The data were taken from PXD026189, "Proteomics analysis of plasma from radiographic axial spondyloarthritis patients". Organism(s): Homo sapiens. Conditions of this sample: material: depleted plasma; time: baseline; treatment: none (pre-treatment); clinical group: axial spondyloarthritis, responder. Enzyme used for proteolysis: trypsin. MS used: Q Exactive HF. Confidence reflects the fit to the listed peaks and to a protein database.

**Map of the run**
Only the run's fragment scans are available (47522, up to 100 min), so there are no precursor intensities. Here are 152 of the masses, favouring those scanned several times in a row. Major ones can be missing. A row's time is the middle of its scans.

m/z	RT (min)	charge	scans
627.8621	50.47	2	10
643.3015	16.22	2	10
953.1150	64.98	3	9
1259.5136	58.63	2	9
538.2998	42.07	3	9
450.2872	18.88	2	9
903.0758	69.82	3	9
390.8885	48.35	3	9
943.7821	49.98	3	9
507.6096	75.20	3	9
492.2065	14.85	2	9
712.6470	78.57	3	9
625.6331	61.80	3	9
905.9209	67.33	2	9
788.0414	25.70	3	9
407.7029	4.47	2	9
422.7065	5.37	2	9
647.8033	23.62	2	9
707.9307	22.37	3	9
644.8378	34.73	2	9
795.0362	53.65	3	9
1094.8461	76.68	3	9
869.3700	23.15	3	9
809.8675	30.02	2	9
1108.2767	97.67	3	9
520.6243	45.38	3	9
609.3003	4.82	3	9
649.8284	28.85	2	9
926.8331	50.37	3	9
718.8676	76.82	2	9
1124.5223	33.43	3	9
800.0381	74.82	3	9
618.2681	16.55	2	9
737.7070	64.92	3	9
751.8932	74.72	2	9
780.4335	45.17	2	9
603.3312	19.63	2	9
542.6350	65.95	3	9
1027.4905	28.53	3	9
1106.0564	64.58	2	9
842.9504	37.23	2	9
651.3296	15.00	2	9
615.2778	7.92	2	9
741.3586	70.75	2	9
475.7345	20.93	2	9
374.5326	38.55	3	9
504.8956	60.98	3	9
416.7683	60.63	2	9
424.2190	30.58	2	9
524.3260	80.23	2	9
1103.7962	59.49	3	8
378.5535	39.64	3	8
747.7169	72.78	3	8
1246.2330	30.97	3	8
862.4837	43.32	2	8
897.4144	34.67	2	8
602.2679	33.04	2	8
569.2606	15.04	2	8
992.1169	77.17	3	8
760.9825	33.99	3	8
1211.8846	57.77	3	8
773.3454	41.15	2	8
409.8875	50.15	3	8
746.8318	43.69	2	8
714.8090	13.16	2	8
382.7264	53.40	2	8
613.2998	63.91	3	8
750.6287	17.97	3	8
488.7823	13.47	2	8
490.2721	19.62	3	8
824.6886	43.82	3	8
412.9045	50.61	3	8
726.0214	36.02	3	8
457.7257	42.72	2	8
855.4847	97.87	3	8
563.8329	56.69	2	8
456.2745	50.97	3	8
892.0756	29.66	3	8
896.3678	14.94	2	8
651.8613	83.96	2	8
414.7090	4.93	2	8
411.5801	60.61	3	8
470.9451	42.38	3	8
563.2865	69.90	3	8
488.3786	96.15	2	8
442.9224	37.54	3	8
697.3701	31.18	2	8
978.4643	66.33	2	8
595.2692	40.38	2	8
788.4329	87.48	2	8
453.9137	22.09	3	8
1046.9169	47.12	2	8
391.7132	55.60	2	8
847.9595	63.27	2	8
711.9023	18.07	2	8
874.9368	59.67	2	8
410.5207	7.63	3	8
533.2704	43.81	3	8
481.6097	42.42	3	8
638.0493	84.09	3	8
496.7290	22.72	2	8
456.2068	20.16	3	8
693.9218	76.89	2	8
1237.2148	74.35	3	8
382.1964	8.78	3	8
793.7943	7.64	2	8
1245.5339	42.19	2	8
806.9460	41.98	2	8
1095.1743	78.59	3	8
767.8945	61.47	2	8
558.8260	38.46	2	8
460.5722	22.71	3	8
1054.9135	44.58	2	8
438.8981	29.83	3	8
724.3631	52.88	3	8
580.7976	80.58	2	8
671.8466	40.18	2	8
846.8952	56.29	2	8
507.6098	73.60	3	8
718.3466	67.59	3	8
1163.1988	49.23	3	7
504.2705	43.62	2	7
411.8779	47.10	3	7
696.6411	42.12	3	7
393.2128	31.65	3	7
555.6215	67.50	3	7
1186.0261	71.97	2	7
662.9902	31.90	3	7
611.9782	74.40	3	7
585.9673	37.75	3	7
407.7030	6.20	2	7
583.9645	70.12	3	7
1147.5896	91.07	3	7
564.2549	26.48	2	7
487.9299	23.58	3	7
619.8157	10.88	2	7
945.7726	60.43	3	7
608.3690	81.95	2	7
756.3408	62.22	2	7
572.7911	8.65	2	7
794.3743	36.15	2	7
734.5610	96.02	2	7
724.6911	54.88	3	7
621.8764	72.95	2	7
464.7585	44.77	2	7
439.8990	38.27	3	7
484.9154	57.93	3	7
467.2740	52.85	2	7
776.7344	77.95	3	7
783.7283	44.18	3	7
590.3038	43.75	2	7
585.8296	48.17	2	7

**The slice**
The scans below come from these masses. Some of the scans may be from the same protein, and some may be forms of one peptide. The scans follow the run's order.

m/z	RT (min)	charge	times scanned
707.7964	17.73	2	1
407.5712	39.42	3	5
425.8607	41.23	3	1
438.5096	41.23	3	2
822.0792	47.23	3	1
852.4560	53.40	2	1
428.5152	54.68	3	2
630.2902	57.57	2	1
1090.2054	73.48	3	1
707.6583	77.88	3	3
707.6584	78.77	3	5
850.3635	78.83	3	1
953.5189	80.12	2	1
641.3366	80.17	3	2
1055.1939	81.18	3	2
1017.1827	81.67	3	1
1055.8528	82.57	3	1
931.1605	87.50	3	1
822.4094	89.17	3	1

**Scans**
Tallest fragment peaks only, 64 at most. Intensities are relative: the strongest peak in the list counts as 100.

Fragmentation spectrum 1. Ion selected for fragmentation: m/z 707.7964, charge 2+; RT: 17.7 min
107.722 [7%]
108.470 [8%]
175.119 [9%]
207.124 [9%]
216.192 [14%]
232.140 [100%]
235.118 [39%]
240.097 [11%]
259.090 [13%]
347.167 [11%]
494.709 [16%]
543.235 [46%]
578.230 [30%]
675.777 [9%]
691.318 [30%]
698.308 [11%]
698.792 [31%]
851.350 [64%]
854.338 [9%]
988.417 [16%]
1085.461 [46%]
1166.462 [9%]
ID: EQ[Deamidated]APHC[Carbamidomethyl]IC[Carbamidomethyl]AN[Deamidated]GR
How sure: 95%
Source protein: Alpha-2-macroglobulin (A2M, P01023)
Labelled peaks: 232.140 -> y2; 851.350 -> y7; 543.235 -> y9²⁺; 1085.461 -> y9; 235.118 -> PH internal; 698.792 -> precursor-H2O²⁺; 578.230 -> y5; 691.318 -> y6; 988.417 -> y8; 494.709 -> y8²⁺; 259.090 -> b2; 347.167 -> y3; 207.124 -> PH-CO internal; 175.119 -> y1

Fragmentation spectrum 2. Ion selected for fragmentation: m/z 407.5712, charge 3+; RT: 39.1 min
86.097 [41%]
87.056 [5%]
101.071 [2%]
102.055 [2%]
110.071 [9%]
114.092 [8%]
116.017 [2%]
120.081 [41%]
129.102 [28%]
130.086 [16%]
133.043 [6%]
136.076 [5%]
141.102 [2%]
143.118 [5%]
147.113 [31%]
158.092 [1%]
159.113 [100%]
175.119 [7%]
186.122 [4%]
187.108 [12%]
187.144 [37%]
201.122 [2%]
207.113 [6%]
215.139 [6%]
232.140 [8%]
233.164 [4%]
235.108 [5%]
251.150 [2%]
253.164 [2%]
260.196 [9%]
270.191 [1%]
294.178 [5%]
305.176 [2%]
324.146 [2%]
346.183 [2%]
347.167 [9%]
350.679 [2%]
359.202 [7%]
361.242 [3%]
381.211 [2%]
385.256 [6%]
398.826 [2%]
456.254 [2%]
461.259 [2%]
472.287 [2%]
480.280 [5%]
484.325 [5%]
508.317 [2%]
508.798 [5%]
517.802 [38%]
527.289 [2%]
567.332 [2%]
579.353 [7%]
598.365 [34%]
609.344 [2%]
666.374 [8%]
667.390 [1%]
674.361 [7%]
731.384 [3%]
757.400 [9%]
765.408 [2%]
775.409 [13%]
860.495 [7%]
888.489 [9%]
ID: SVIRGEAFTLK
How sure: 99%
Source protein: Alpha-2-macroglobulin (A2M, P01023)
Labelled peaks: 159.113 -> a2; 120.081 -> imm F; 86.097 -> imm L/I; 517.802 -> y9²⁺; 187.144 -> TL-CO internal; 147.113 -> y1; 129.102 -> y1-H2O; 130.086 -> y1-NH3; 187.108 -> b2; 260.196 -> y2; 579.353 -> y5; 215.139 -> TL internal; 508.798 -> y9-H2O²⁺; 361.242 -> y3; 456.254 -> IRGE internal; 567.332 -> y10²⁺; 102.055 -> imm E; 765.408 -> y7; 346.183 -> y6-NH3²⁺; 508.317 -> y4; 461.259 -> y8²⁺; 270.191 -> IR internal

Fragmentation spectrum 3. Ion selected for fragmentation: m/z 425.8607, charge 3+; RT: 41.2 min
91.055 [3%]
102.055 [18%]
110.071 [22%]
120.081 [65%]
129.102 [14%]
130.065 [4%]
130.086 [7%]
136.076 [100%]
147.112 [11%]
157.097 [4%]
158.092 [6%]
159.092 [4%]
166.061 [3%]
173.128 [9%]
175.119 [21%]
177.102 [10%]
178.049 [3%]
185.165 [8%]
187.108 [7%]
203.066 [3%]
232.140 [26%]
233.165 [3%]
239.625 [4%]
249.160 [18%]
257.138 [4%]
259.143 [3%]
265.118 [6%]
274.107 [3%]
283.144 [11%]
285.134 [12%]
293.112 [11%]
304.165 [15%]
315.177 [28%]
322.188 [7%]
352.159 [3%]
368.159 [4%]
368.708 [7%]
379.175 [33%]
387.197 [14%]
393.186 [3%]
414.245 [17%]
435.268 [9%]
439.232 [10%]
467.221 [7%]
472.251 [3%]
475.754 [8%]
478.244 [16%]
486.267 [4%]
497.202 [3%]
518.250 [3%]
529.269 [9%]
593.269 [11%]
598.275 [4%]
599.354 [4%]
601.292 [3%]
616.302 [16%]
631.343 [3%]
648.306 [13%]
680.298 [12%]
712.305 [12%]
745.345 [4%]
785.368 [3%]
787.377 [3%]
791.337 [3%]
ID: VGFYESDVM[Oxidation]GR
How sure: 99%
Source protein: Alpha-2-macroglobulin (A2M, P01023)
Labelled peaks: 136.076 -> imm Y; 120.081 -> imm F; 379.175 -> y3; 315.177 -> y3-CH4SO; 232.140 -> y2; 175.119 -> y1; 102.055 -> imm E; 414.245 -> y4-CH4SO; 478.244 -> y4; 616.302 -> y6-CH4SO; 304.165 -> b3; 129.102 -> a2; 680.298 -> y6; 593.269 -> y5; 293.112 -> YE internal; 529.269 -> y5-CH4SO; 265.118 -> YE-CO internal; 158.092 -> y1-NH3; 157.097 -> b2; 239.625 -> y4²⁺; 745.345 -> y7-CH4SO; 368.159 -> GFY internal; 203.066 -> SD internal; 791.337 -> y7-H2O; 497.202 -> GFYE internal

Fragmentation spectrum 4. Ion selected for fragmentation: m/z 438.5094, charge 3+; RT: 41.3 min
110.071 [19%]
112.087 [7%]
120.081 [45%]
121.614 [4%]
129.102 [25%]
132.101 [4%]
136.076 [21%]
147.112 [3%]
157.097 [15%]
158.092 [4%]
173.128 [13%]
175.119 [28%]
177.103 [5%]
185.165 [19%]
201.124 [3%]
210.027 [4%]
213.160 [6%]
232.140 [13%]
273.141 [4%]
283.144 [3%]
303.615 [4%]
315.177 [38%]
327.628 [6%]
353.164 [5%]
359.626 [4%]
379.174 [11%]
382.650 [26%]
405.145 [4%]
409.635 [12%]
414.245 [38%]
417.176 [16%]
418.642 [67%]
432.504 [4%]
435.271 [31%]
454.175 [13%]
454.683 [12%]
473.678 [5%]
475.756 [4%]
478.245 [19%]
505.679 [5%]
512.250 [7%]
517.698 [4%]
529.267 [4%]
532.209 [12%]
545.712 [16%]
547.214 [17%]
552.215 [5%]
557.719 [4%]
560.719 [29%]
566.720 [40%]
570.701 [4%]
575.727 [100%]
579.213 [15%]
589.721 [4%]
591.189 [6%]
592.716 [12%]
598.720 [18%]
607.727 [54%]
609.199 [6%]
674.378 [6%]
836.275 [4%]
Compared with scan 3, the neutral mass is about 37.95 Da heavier. Shared peaks include that scan's b2, y1, y2, y3 and y4.
ID: VGFYESDVM[Oxidation]GR with a calcium ion in place of two protons (+37.947 Da); the site is not settled
How sure: 90%
Source protein: Alpha-2-macroglobulin (A2M, P01023)
Labelled peaks: 575.727 -> y10-CH4SO²⁺; 607.727 -> y10²⁺; 120.081 -> imm F; 315.177 -> y3-CH4SO; 414.245 -> y4-CH4SO; 175.119 -> y1; 129.102 -> a2; 136.076 -> imm Y; 478.245 -> y4; 598.720 -> y10-H2O²⁺; 547.214 -> y9-CH4SO²⁺; 417.176 -> precursor-CH4SO³⁺; 157.097 -> b2; 579.213 -> y9²⁺; 232.140 -> y2; 379.174 -> y3; 112.087 -> imm R-NH3; 327.628 -> y6-CH4SO²⁺; 473.678 -> y8-CH4SO²⁺; 505.679 -> y8²⁺; 158.092 -> y1-NH3; 836.275 -> b7; 570.701 -> y9-NH3²⁺; 359.626 -> y6²⁺; 432.504 -> precursor-H2O³⁺

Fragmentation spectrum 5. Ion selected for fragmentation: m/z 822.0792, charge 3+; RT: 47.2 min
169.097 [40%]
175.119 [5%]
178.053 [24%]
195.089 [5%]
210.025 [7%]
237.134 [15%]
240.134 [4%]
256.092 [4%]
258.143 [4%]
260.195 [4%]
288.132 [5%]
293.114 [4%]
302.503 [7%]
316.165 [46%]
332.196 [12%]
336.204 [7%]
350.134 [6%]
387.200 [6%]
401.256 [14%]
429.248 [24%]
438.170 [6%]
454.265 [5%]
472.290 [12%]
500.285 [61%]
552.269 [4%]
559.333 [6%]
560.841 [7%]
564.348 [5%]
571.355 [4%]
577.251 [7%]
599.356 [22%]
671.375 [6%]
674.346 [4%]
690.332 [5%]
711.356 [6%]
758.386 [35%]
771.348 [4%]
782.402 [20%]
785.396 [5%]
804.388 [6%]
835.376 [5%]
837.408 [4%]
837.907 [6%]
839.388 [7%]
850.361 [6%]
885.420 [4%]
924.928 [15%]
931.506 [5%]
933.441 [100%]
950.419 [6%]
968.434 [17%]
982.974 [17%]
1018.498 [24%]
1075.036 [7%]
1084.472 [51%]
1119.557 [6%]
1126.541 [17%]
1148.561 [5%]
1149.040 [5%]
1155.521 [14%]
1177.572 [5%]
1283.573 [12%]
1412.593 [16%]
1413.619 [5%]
ID: PAFLAVPVEKEQAPHC[Carbamidomethyl]IC[Carbamidomethyl]ANGR
How sure: 99%
Source protein: Alpha-2-macroglobulin (A2M, P01023)
Labelled peaks: 933.441 -> y16²⁺; 500.285 -> b5; 1084.472 -> y9; 316.165 -> b3; 169.097 -> b2; 1018.498 -> y18²⁺; 429.248 -> b4; 599.356 -> b6; 982.974 -> y17²⁺; 924.928 -> y16-NH3²⁺; 1155.521 -> y10; 401.256 -> a4; 1283.573 -> y11; 332.196 -> AFL internal; 472.290 -> a5; 1075.036 -> y19²⁺; 577.251 -> y5; 850.361 -> y7; 835.376 -> y14²⁺; 175.119 -> y1; 1148.561 -> y20²⁺; 454.265 -> PVEK internal; 690.332 -> y6; 240.134 -> EK-H2O internal; 571.355 -> a6; 258.143 -> EK internal

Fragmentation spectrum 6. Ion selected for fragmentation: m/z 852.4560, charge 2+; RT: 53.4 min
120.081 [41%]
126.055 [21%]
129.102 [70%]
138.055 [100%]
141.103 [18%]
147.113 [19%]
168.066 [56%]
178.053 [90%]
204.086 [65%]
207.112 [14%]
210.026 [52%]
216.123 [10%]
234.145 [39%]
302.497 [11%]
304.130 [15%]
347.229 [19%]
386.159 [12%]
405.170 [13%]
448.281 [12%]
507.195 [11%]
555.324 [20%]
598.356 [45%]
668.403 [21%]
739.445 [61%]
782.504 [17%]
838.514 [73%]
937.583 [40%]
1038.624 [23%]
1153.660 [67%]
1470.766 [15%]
ID: FSSTQDTVVALHALSK
How sure: 99%
Source protein: Alpha-2-macroglobulin (A2M, P01023)
Labelled peaks: 838.514 -> y8; 129.102 -> y1-H2O; 1153.660 -> y11; 739.445 -> y7; 120.081 -> imm F; 937.583 -> y9; 234.145 -> y2; 1038.624 -> y10; 668.403 -> y6; 555.324 -> y5; 147.113 -> y1; 347.229 -> y3; 1470.766 -> b14; 304.130 -> b3-H2O; 207.112 -> a2

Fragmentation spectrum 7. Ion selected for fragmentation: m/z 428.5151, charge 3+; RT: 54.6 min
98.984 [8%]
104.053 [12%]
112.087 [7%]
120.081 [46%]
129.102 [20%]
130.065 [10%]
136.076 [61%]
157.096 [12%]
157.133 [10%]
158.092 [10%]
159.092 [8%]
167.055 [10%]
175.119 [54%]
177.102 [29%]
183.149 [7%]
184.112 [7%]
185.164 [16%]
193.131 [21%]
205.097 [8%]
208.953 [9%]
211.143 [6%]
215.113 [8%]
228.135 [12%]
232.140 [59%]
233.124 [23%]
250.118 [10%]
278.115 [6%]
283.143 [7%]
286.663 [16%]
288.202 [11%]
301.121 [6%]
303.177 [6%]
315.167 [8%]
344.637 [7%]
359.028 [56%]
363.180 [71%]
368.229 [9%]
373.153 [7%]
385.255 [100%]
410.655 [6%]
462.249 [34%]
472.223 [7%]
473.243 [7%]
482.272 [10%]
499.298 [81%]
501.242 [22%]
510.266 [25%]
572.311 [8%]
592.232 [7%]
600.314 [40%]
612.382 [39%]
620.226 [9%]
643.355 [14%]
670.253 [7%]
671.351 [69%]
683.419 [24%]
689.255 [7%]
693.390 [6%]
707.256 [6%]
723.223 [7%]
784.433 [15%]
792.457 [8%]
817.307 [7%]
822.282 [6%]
Against scan 3, the neutral mass is about 7.96 Da heavier. Recurring here: that scan's b2, y1 and y2.
ID: VGFYESDVMGR with an aluminium ion in place of three protons (+23.958 Da) (unlocalised)
How sure: 90%
Source protein: Alpha-2-macroglobulin (A2M, P01023)
Labelled peaks: 363.180 -> y3; 136.076 -> imm Y; 232.140 -> y2; 175.119 -> y1; 120.081 -> imm F; 462.249 -> y4; 129.102 -> a2; 104.053 -> imm M; 157.096 -> b2; 158.092 -> y1-NH3; 215.113 -> y2-NH3; 817.307 -> y7; 670.253 -> y6-H2O; 344.637 -> y6²⁺; 112.087 -> imm R-NH3; 301.121 -> y5²⁺; 822.282 -> b7

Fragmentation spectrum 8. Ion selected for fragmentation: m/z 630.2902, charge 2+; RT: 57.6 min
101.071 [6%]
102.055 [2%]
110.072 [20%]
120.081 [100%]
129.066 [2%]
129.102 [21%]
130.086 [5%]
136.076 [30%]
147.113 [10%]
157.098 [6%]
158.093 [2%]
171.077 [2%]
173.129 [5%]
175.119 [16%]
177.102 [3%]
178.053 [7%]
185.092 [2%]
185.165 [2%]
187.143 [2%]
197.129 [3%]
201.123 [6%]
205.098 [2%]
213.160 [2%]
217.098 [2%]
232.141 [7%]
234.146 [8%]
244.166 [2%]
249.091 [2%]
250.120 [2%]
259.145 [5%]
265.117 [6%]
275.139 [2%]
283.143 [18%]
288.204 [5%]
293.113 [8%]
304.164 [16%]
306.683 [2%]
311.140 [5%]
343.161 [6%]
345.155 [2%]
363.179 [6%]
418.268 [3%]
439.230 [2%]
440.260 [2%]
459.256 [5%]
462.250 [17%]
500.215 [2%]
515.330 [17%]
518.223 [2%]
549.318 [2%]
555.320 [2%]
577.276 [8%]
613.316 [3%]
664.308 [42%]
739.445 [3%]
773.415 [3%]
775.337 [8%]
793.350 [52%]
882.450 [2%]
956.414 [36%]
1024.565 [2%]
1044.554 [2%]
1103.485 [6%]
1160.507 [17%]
Relative to scan 3, this peptide measures about 15.99 Da lighter. The peaks in common include scan 3's b2, b3, y1 and y2. Moved by the same mass: scan 3's y3 to 363.179, y4 to 462.250, y5 to 577.276, y6 to 664.308.
ID: VGFYESDVMGR
How sure: 99%
Source protein: Alpha-2-macroglobulin (A2M, P01023)
Labelled peaks: 120.081 -> imm F; 793.350 -> y7; 664.308 -> y6; 956.414 -> y8; 136.076 -> imm Y; 129.102 -> a2; 283.143 -> FY-CO internal; 1160.507 -> y10; 462.250 -> y4; 175.119 -> y1; 304.164 -> b3; 577.276 -> y5; 293.113 -> YE internal; 775.337 -> y7-H2O; 232.141 -> y2; 157.098 -> b2; 363.179 -> y3; 1103.485 -> y9; 265.117 -> YE-CO internal; 311.140 -> FY internal; 177.102 -> GF-CO internal; 158.093 -> y1-NH3; 102.055 -> imm E; 205.098 -> GF internal

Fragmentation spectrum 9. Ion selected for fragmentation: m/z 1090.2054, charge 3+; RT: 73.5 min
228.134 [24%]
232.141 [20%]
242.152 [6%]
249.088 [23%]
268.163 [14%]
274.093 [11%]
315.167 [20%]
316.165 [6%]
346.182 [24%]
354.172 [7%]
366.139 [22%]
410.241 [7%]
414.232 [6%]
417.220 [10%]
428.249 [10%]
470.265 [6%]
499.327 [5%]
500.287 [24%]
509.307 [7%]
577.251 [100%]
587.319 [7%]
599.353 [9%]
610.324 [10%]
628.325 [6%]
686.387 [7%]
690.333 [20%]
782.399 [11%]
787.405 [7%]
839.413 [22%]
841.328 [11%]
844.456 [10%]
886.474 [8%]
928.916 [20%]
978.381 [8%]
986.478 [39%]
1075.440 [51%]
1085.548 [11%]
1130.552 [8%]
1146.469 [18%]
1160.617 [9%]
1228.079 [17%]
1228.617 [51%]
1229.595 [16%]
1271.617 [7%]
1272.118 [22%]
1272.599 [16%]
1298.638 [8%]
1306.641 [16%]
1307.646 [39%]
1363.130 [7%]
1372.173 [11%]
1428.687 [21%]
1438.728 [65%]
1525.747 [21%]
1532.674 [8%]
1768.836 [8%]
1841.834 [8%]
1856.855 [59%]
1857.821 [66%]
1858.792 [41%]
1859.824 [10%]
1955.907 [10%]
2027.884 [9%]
ID: VSVQLEASPAFLAVPVEKEQAPHC[Trioxidation]IC[Carbamidomethyl]ANGR
How sure: 40%
Source protein: Alpha-2-macroglobulin (A2M, P01023), if the peptide is right
Labelled peaks: 577.251 -> y5; 1856.855 -> y16; 1075.440 -> y9; 346.182 -> y3; 500.287 -> PAFLA internal; 928.916 -> y16²⁺; 690.333 -> y6; 232.141 -> y2; 315.167 -> SVQ internal; 1146.469 -> y10; 1228.079 -> y22²⁺; 268.163 -> b3-H2O; 841.328 -> y7; 1955.907 -> y17; 417.220 -> y4; 428.249 -> SVQL internal; 599.353 -> PAFLAV internal; 1298.638 -> y24-NH3²⁺; 978.381 -> y8; 1363.130 -> y25-NH3²⁺; 1271.617 -> y23²⁺; 509.307 -> b5-H2O; 414.232 -> b4; 316.165 -> PAF internal

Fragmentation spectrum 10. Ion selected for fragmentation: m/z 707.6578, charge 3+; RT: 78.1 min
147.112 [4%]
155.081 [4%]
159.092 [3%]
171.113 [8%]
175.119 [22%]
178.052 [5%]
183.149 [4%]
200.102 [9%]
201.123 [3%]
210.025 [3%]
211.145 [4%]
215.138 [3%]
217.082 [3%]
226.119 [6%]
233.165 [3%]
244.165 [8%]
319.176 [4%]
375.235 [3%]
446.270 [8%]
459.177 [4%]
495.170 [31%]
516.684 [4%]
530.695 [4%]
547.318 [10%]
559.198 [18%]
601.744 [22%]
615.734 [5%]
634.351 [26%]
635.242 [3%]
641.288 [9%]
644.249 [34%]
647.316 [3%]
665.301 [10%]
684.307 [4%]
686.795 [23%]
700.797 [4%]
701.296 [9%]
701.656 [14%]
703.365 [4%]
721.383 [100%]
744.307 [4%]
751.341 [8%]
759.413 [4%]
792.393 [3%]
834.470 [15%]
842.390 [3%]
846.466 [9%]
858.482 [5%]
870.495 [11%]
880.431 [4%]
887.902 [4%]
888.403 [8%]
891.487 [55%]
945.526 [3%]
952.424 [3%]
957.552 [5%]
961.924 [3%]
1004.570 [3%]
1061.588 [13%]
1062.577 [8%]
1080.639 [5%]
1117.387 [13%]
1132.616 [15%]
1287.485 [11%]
ID: AGAFC[Carbamidomethyl]LSEDAGLGISSTASLR and a calcium ion in place of two protons (+37.947 Da), position not fixed by the fragments
How sure: 90%
Source protein: Alpha-2-macroglobulin (A2M, P01023) (or a close relative)
Labelled peaks: 721.383 -> y7; 891.487 -> y9; 634.351 -> y6; 175.119 -> y1; 1132.616 -> y12; 834.470 -> y8; 701.656 -> precursor-H2O³⁺; 1117.387 -> b11; 1061.588 -> y11; 1287.485 -> b13; 547.318 -> y5; 641.288 -> y18³⁺; 200.102 -> b3; 446.270 -> y4; 751.341 -> y15²⁺; 888.403 -> y17²⁺+i; 171.113 -> GL internal; 887.902 -> y17²⁺; 703.365 -> y7-H2O; 952.424 -> y18-H2O²⁺; 375.235 -> y3; 1004.570 -> y10; 201.123 -> LS internal

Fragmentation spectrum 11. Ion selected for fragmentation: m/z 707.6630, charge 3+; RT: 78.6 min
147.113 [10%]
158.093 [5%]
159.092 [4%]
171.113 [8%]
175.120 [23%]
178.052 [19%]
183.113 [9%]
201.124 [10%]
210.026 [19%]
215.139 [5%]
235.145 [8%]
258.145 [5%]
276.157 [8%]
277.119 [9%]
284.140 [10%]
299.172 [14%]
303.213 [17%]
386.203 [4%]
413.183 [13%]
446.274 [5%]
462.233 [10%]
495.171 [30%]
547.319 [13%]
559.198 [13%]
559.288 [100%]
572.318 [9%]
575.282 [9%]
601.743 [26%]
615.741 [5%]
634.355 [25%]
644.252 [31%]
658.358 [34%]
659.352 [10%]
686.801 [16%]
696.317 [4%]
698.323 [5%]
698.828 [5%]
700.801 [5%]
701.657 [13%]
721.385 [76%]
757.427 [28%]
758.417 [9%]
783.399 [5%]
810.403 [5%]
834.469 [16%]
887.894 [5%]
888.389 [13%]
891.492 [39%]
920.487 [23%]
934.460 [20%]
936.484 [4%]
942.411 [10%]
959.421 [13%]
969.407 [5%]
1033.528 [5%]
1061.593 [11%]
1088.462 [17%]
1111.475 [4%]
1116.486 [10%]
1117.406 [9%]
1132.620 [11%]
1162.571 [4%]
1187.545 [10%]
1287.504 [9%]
Same precursor as scan 10. A modification may sit on another residue here, which would move the fragments between the two sites. Recurring here: scan 10's y5, y6, y7, y8, y9, y11, y12 and y17²⁺.
ID: AGAFC[Carbamidomethyl]LSEDAGLGISSTASLR, carrying a potassium ion in place of a proton (+37.956 Da) at an undetermined site
How sure: 90%
Source protein: Alpha-2-macroglobulin (A2M, P01023) (or a close relative)
Labelled peaks: 721.385 -> y7; 891.492 -> y9; 634.355 -> y6; 175.120 -> y1; 834.469 -> y8; 299.172 -> AGLG internal; 547.319 -> y5; 701.657 -> precursor-H2O³⁺; 1132.620 -> y12; 1061.593 -> y11; 1287.504 -> b13; 1117.406 -> b11; 258.145 -> GIS internal; 158.093 -> y1-NH3; 887.894 -> y17²⁺; 698.828 -> y14-H2O²⁺; 446.274 -> y4

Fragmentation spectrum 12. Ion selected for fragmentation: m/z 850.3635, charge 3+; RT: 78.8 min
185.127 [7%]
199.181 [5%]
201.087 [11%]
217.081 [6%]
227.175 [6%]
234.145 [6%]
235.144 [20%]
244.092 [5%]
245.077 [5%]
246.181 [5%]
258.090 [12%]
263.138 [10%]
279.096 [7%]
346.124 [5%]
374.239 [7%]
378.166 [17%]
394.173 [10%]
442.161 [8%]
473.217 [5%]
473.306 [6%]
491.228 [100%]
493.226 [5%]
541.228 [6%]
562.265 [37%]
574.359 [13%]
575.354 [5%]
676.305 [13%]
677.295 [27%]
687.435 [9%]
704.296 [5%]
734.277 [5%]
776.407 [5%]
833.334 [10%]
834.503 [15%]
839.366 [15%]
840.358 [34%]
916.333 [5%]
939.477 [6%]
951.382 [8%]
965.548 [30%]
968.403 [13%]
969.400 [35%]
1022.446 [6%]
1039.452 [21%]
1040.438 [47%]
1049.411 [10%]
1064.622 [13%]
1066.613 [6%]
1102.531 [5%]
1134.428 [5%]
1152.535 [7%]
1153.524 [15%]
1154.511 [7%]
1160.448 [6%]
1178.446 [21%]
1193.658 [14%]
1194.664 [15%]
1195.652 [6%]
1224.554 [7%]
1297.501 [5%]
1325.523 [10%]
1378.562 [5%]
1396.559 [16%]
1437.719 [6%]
ID: VYDYYETDEFAIAEYN[Deamidated]APC[Carbamidomethyl]SK
How sure: 95%
Source protein: Alpha-2-macroglobulin (A2M, P01023)
Labelled peaks: 491.228 -> y4; 1040.438 -> y9; 562.265 -> y5; 969.400 -> y8; 840.358 -> y7; 677.295 -> y6; 1178.446 -> b9; 235.144 -> a2; 378.166 -> b3; 1396.559 -> b11; 1153.524 -> y10; 258.090 -> PC[Carbamidomethyl] internal; 201.087 -> AE internal; 833.334 -> b6; 1049.411 -> b8; 394.173 -> y3; 263.138 -> b2; 1325.523 -> b10; 442.161 -> YDY internal; 951.382 -> y8-H2O; 185.127 -> AI internal; 279.096 -> YD internal; 1224.554 -> y11; 217.081 -> TD internal; 1160.448 -> b9-H2O; 541.228 -> b4; 234.145 -> y2; 473.217 -> y4-H2O; 245.077 -> DE internal; 346.124 -> ETD internal; 1378.562 -> b11-H2O; 704.296 -> b5

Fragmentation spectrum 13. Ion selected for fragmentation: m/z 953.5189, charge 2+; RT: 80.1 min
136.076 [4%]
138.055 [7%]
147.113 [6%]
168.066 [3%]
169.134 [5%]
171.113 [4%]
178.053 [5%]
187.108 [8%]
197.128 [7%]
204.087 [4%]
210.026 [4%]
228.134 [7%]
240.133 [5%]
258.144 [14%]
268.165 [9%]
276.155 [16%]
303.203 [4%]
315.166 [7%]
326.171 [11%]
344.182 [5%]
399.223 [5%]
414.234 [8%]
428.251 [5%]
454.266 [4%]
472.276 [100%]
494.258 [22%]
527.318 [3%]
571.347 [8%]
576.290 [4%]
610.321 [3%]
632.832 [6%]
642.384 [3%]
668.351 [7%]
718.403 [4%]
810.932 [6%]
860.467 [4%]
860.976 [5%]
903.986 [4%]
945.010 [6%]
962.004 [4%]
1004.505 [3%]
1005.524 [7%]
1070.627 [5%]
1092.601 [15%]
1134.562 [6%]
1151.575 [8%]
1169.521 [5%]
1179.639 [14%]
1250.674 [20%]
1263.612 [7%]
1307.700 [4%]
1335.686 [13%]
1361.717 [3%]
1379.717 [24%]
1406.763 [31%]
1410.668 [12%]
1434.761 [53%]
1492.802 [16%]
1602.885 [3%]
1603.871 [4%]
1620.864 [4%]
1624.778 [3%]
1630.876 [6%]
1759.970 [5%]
ID: not identified

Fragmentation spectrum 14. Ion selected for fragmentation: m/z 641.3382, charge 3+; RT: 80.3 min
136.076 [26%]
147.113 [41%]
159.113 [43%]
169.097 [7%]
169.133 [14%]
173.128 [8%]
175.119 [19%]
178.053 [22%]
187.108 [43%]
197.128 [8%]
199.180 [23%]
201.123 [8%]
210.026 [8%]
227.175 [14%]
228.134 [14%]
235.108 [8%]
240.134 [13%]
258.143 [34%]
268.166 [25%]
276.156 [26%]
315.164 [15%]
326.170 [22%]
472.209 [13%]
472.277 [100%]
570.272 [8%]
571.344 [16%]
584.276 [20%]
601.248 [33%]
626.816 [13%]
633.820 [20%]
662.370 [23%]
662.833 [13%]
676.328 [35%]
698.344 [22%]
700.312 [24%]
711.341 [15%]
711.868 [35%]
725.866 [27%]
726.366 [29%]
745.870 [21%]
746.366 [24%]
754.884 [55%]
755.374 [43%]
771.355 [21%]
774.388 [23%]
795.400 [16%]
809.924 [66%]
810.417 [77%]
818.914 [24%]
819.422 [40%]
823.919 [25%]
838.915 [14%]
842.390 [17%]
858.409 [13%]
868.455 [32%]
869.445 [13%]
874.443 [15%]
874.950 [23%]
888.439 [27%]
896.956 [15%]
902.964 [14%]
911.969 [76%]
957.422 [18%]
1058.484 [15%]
ID: VSVQLEASPAFLAVPVEK with a potassium ion in place of a proton (+37.956 Da) (unlocalised)
How sure: 90%
Source protein: Alpha-2-macroglobulin (A2M, P01023)
Labelled peaks: 472.277 -> y4; 911.969 -> y17²⁺; 809.924 -> y15-H2O²⁺; 754.884 -> y14²⁺; 159.113 -> a2; 187.108 -> b2; 147.113 -> y1; 819.422 -> y15²⁺+i; 258.143 -> y2-H2O; 868.455 -> y16²⁺; 276.156 -> y2; 268.166 -> b3-H2O; 818.914 -> y15²⁺; 698.344 -> y13²⁺; 326.170 -> PVE internal; 571.344 -> y5; 315.164 -> SVQ internal; 902.964 -> y17-H2O²⁺; 169.133 -> VP-CO internal; 228.134 -> VQ internal; 197.128 -> VP internal; 169.097 -> b2-H2O

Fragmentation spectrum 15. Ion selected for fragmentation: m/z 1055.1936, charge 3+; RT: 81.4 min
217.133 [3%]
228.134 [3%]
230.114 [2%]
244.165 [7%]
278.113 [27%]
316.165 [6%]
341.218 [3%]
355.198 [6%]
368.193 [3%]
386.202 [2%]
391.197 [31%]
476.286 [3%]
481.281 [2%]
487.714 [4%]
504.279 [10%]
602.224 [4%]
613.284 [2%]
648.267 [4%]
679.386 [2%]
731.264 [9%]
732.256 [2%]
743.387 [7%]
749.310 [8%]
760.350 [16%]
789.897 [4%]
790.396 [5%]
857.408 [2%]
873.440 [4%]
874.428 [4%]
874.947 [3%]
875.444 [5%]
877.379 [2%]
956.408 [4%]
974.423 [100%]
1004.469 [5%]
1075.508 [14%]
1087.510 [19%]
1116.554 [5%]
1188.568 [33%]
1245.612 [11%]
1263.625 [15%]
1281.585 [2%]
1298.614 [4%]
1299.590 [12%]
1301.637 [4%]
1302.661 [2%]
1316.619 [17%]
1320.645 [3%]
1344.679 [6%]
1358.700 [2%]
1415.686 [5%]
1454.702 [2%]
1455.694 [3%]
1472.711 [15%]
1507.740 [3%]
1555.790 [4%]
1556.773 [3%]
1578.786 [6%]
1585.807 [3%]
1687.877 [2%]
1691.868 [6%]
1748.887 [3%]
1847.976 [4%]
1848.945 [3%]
ID: YNILPEKEEFPFALGVQTLPQTC[Carbamidomethyl]DEPK
How sure: 99%
Source protein: Alpha-2-macroglobulin (A2M, P01023)
Labelled peaks: 974.423 -> y8; 1188.568 -> y10; 391.197 -> b3; 278.113 -> b2; 1087.510 -> y9; 1316.619 -> y11; 760.350 -> PEKEEF internal; 1472.711 -> y13; 1263.625 -> b10; 1299.590 -> y11-NH3; 1245.612 -> b10-H2O; 504.279 -> b4; 731.264 -> PQTC[Carbamidomethyl]DE internal; 749.310 -> y6; 244.165 -> y2; 1578.786 -> b13; 316.165 -> PFA internal; 1691.868 -> b14; 355.198 -> y3-H2O; 790.396 -> b13²⁺+i; 1415.686 -> y12; 1116.554 -> b9; 875.444 -> b15²⁺+i; 602.224 -> PQTC[Carbamidomethyl]D internal; 789.897 -> b13²⁺; 648.267 -> y5; 487.714 -> y8²⁺; 1298.614 -> y11-H2O; 1847.976 -> b16; 956.408 -> y8-H2O; 476.286 -> a4; 341.218 -> NIL internal; 1748.887 -> b15; 1585.807 -> y14; 228.134 -> NI internal; 874.947 -> b15²⁺; 1507.740 -> b12; 1455.694 -> y13-NH3; 613.284 -> PEKEE internal; 230.114 -> QT internal; 1454.702 -> y13-H2O; 386.202 -> GVQT internal; 877.379 -> y7

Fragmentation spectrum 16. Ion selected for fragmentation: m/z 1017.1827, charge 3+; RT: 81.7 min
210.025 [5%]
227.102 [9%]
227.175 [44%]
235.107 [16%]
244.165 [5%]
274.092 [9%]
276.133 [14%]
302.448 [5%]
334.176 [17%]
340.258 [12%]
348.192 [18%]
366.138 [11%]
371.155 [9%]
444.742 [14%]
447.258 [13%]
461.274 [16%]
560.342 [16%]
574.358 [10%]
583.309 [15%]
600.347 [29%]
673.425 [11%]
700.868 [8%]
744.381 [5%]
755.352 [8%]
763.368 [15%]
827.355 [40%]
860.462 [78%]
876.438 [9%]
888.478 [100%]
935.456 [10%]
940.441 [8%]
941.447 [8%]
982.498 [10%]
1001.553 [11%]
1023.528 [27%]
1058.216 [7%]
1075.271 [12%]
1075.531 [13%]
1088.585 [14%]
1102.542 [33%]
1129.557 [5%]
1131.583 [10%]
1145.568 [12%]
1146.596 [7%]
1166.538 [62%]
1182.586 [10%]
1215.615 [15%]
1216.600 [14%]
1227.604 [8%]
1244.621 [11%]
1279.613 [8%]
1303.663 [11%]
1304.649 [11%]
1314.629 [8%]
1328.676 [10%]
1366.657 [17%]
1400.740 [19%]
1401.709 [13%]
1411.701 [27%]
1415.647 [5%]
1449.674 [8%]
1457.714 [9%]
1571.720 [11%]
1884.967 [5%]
ID: FQVDN[Deamidated]NNRLLLQQVSLPELPGEYSM[Oxidation]K
How sure: 25%
Other possibilities: FQVDNNN[Deamidated]RLLLQQVSLPELPGEYSM[Oxidation]K (confidence 25%); FQVDNN[Deamidated]NRLLLQQVSLPELPGEYSM[Oxidation]K (confidence 20%); FQVDN[Deamidated]NNRLLLQQVSLPELP[Oxidation]GEYSMK (confidence 15%)
The fragments leave the site open.
Source protein: Alpha-2-macroglobulin (A2M, P01023)
Labelled peaks under the best match: 1166.538 -> y10; 827.355 -> y7; 1102.542 -> b9; 1366.657 -> y12; 1215.615 -> b10; 276.133 -> b2; 340.258 -> LLL internal; 1244.621 -> b22-H2O²⁺; 1328.676 -> b11; 982.498 -> b17-NH3²⁺; 876.438 -> y8-CH4SO; 941.447 -> y8+i; 1279.613 -> y11; 940.441 -> y8

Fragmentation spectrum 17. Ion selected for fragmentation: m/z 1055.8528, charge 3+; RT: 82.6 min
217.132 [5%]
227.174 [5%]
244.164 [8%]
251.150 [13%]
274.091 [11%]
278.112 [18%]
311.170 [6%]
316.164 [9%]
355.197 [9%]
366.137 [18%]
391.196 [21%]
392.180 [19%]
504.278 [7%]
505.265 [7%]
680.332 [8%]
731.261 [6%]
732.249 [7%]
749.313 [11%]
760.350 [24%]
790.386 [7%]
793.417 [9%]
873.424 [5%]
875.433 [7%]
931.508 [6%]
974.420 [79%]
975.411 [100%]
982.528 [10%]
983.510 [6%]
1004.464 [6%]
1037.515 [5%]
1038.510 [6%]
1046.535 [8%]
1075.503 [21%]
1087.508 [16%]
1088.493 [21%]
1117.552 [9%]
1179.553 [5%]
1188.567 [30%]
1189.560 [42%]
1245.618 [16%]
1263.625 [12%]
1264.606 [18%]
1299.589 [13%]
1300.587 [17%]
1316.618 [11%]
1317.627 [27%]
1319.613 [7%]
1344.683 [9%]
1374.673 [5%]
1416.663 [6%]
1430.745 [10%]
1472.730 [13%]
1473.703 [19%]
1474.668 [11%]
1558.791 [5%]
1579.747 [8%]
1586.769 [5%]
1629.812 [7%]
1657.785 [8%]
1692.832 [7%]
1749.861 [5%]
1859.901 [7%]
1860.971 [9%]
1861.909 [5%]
Relative to scan 15, this peptide measures about 1.98 Da heavier. Shared peaks include that scan's y2, y6, y8, y9 and y10.
ID: YN[Deamidated]ILPEKEEFPFALGVQ[Deamidated]TLPQTC[Carbamidomethyl]DEPK
How sure: 65%
Other possibilities: YN[Deamidated]ILPEKEEFPFALGVQTLPQ[Deamidated]TC[Carbamidomethyl]DEPK (confidence 10%)
The fragments leave the site open.
Source protein: Alpha-2-macroglobulin (A2M, P01023), if the peptide is right
Labelled peaks under the best match: 974.420 -> y8; 1189.560 -> y10+i; 1188.567 -> y10; 760.350 -> PEKEEF internal; 392.180 -> b3; 1473.703 -> y13; 1264.606 -> b10; 1300.587 -> y11-NH3; 1087.508 -> y9; 1299.589 -> y11-H2O; 749.313 -> y6; 1117.552 -> b9; 316.164 -> PFA internal; 355.197 -> y3-H2O; 244.164 -> y2; 1579.747 -> b13; 1657.785 -> y15; 1692.832 -> b14; 875.433 -> b15²⁺; 790.386 -> b13²⁺; 505.265 -> b4; 1416.663 -> y12; 731.261 -> PQTC[Carbamidomethyl]DE internal; 1586.769 -> y14; 1749.861 -> b15

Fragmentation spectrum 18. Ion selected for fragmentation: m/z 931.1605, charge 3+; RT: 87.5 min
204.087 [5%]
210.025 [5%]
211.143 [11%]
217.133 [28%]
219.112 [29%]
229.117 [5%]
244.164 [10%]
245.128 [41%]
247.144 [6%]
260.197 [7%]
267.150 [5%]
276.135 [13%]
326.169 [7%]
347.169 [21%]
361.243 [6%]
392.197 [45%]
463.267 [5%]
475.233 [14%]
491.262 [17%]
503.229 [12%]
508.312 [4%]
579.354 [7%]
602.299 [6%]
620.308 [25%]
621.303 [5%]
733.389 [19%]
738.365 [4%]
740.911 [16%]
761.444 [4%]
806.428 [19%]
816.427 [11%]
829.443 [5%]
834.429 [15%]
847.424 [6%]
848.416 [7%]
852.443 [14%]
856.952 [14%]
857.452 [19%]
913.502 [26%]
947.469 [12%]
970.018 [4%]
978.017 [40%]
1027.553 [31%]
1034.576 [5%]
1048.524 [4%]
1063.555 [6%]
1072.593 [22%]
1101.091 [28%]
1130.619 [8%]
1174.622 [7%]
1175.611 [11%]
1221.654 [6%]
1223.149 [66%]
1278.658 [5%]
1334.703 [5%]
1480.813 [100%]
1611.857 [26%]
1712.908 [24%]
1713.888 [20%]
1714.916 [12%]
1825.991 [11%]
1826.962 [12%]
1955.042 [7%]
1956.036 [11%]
Against scan 2, this peptide measures about 1570.77 Da heavier. The peaks in common include that scan's y2, y3, y4 and y5.
ID: AFQPFFVELTMPYSVIRGEAFTLK
How sure: 99%
Source protein: Alpha-2-macroglobulin (A2M, P01023)
Labelled peaks: 1480.813 -> y13; 1223.149 -> y21²⁺; 392.197 -> PFF internal; 245.128 -> PF internal; 978.017 -> y17²⁺; 1027.553 -> y18²⁺; 219.112 -> b2; 1101.091 -> y19²⁺; 217.133 -> PF-CO internal; 1611.857 -> y14; 913.502 -> y16²⁺; 620.308 -> PFFVE internal; 1712.908 -> y15; 347.169 -> b3; 857.452 -> y15²⁺+i; 806.428 -> y14²⁺; 733.389 -> PFFVEL internal; 491.262 -> PFFV internal; 740.911 -> y13²⁺; 856.952 -> y15²⁺; 276.135 -> FQ internal; 1956.036 -> y17+i; 1825.991 -> y16; 1174.622 -> y20²⁺; 260.197 -> y2; 1955.042 -> y17; 579.354 -> y5; 361.243 -> y3; 247.144 -> FV internal; 1278.658 -> y22-NH3²⁺; 229.117 -> VE internal; 738.365 -> b6; 508.312 -> y4

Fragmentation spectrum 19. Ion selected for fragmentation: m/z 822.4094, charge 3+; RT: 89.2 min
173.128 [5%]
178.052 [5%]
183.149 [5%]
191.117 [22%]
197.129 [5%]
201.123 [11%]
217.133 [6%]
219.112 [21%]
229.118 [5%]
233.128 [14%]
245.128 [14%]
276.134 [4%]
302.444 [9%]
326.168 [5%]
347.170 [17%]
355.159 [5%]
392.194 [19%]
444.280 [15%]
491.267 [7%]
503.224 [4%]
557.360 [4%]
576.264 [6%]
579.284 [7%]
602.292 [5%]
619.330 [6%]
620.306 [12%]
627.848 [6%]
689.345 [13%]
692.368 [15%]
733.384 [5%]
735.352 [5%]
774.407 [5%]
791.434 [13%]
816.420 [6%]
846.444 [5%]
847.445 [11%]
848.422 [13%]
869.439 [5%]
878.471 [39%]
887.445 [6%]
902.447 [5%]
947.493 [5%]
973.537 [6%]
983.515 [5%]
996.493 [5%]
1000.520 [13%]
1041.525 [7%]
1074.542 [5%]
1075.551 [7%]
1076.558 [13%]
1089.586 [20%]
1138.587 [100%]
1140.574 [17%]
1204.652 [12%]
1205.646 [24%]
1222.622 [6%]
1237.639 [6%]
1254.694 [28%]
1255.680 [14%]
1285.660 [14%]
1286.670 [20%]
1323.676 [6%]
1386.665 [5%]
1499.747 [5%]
Relative to scan 18, the neutral mass is about 326.25 Da lighter. Shared peaks include that scan's b2 and b3. Moved by the same mass: that scan's y15 to 1386.665 (y12 here), y16 to 1499.747 (y13 here).
ID: AFQPFFVELTM[Oxidation]PYSVIRGEAF
How sure: 99%
Source protein: Alpha-2-macroglobulin (A2M, P01023)
Labelled peaks: 1138.587 -> y10; 878.471 -> y8; 191.117 -> a2; 219.112 -> b2; 392.194 -> PFF internal; 347.170 -> b3; 692.368 -> y6; 791.434 -> y7; 620.306 -> PFFVE internal; 579.284 -> y5; 1041.525 -> y9; 1499.747 -> y13; 774.407 -> y7-NH3; 733.384 -> PFFVEL internal; 1386.665 -> y12

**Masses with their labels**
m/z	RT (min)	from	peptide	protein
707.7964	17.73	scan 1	EQ[Deamidated]APHC[Carbamidomethyl]IC[Carbamidomethyl]AN[Deamidated]GR	A2M
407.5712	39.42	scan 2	SVIRGEAFTLK	A2M
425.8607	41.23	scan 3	VGFYESDVM[Oxidation]GR	A2M
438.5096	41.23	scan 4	VGFYESDVM[Oxidation]GR with a calcium ion in place of two protons (+37.947 Da); the site is not settled	A2M
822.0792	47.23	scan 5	PAFLAVPVEKEQAPHC[Carbamidomethyl]IC[Carbamidomethyl]ANGR	A2M
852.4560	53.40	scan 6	FSSTQDTVVALHALSK	A2M
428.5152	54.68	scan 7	VGFYESDVMGR with an aluminium ion in place of three protons (+23.958 Da) (unlocalised)	A2M
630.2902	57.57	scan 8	VGFYESDVMGR	A2M
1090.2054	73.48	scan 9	VSVQLEASPAFLAVPVEKEQAPHC[Trioxidation]IC[Carbamidomethyl]ANGR (only a guess)	A2M, if the peptide is right
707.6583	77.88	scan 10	AGAFC[Carbamidomethyl]LSEDAGLGISSTASLR + a calcium ion in place of two protons (+37.947 Da) (site open)	A2M (or a close relative)
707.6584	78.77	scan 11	AGAFC[Carbamidomethyl]LSEDAGLGISSTASLR with a potassium ion in place of a proton (+37.956 Da) (unlocalised)	A2M (or a close relative)
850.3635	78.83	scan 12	VYDYYETDEFAIAEYN[Deamidated]APC[Carbamidomethyl]SK	A2M
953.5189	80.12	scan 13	unlabelled	-
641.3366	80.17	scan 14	VSVQLEASPAFLAVPVEK + a potassium ion in place of a proton (+37.956 Da) (site open)	A2M
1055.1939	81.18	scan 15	YNILPEKEEFPFALGVQTLPQTC[Carbamidomethyl]DEPK	A2M
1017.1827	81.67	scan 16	FQVDN[Deamidated]NNRLLLQQVSLPELPGEYSM[Oxidation]K (site uncertain)	A2M
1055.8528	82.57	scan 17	YN[Deamidated]ILPEKEEFPFALGVQ[Deamidated]TLPQTC[Carbamidomethyl]DEPK (uncertain)	A2M, if the peptide is right
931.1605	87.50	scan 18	AFQPFFVELTMPYSVIRGEAFTLK	A2M
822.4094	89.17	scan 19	AFQPFFVELTM[Oxidation]PYSVIRGEAF	A2M

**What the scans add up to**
- Scans 1, 2, 3, 4, 5, 6, 7, 8, 10, 11, 12, 14, 15, 16, 18 and 19: 12 peptides of Alpha-2-macroglobulin (A2M, P01023). These scans cover residues 705-715, 767-811, 824-853, 1248-1263, 1290-1315, 1330-1356 and 1449-1469 of its 1474 residues. 1 of the peptides could also come from a close relative. Scans 9 and 17 may belong here too.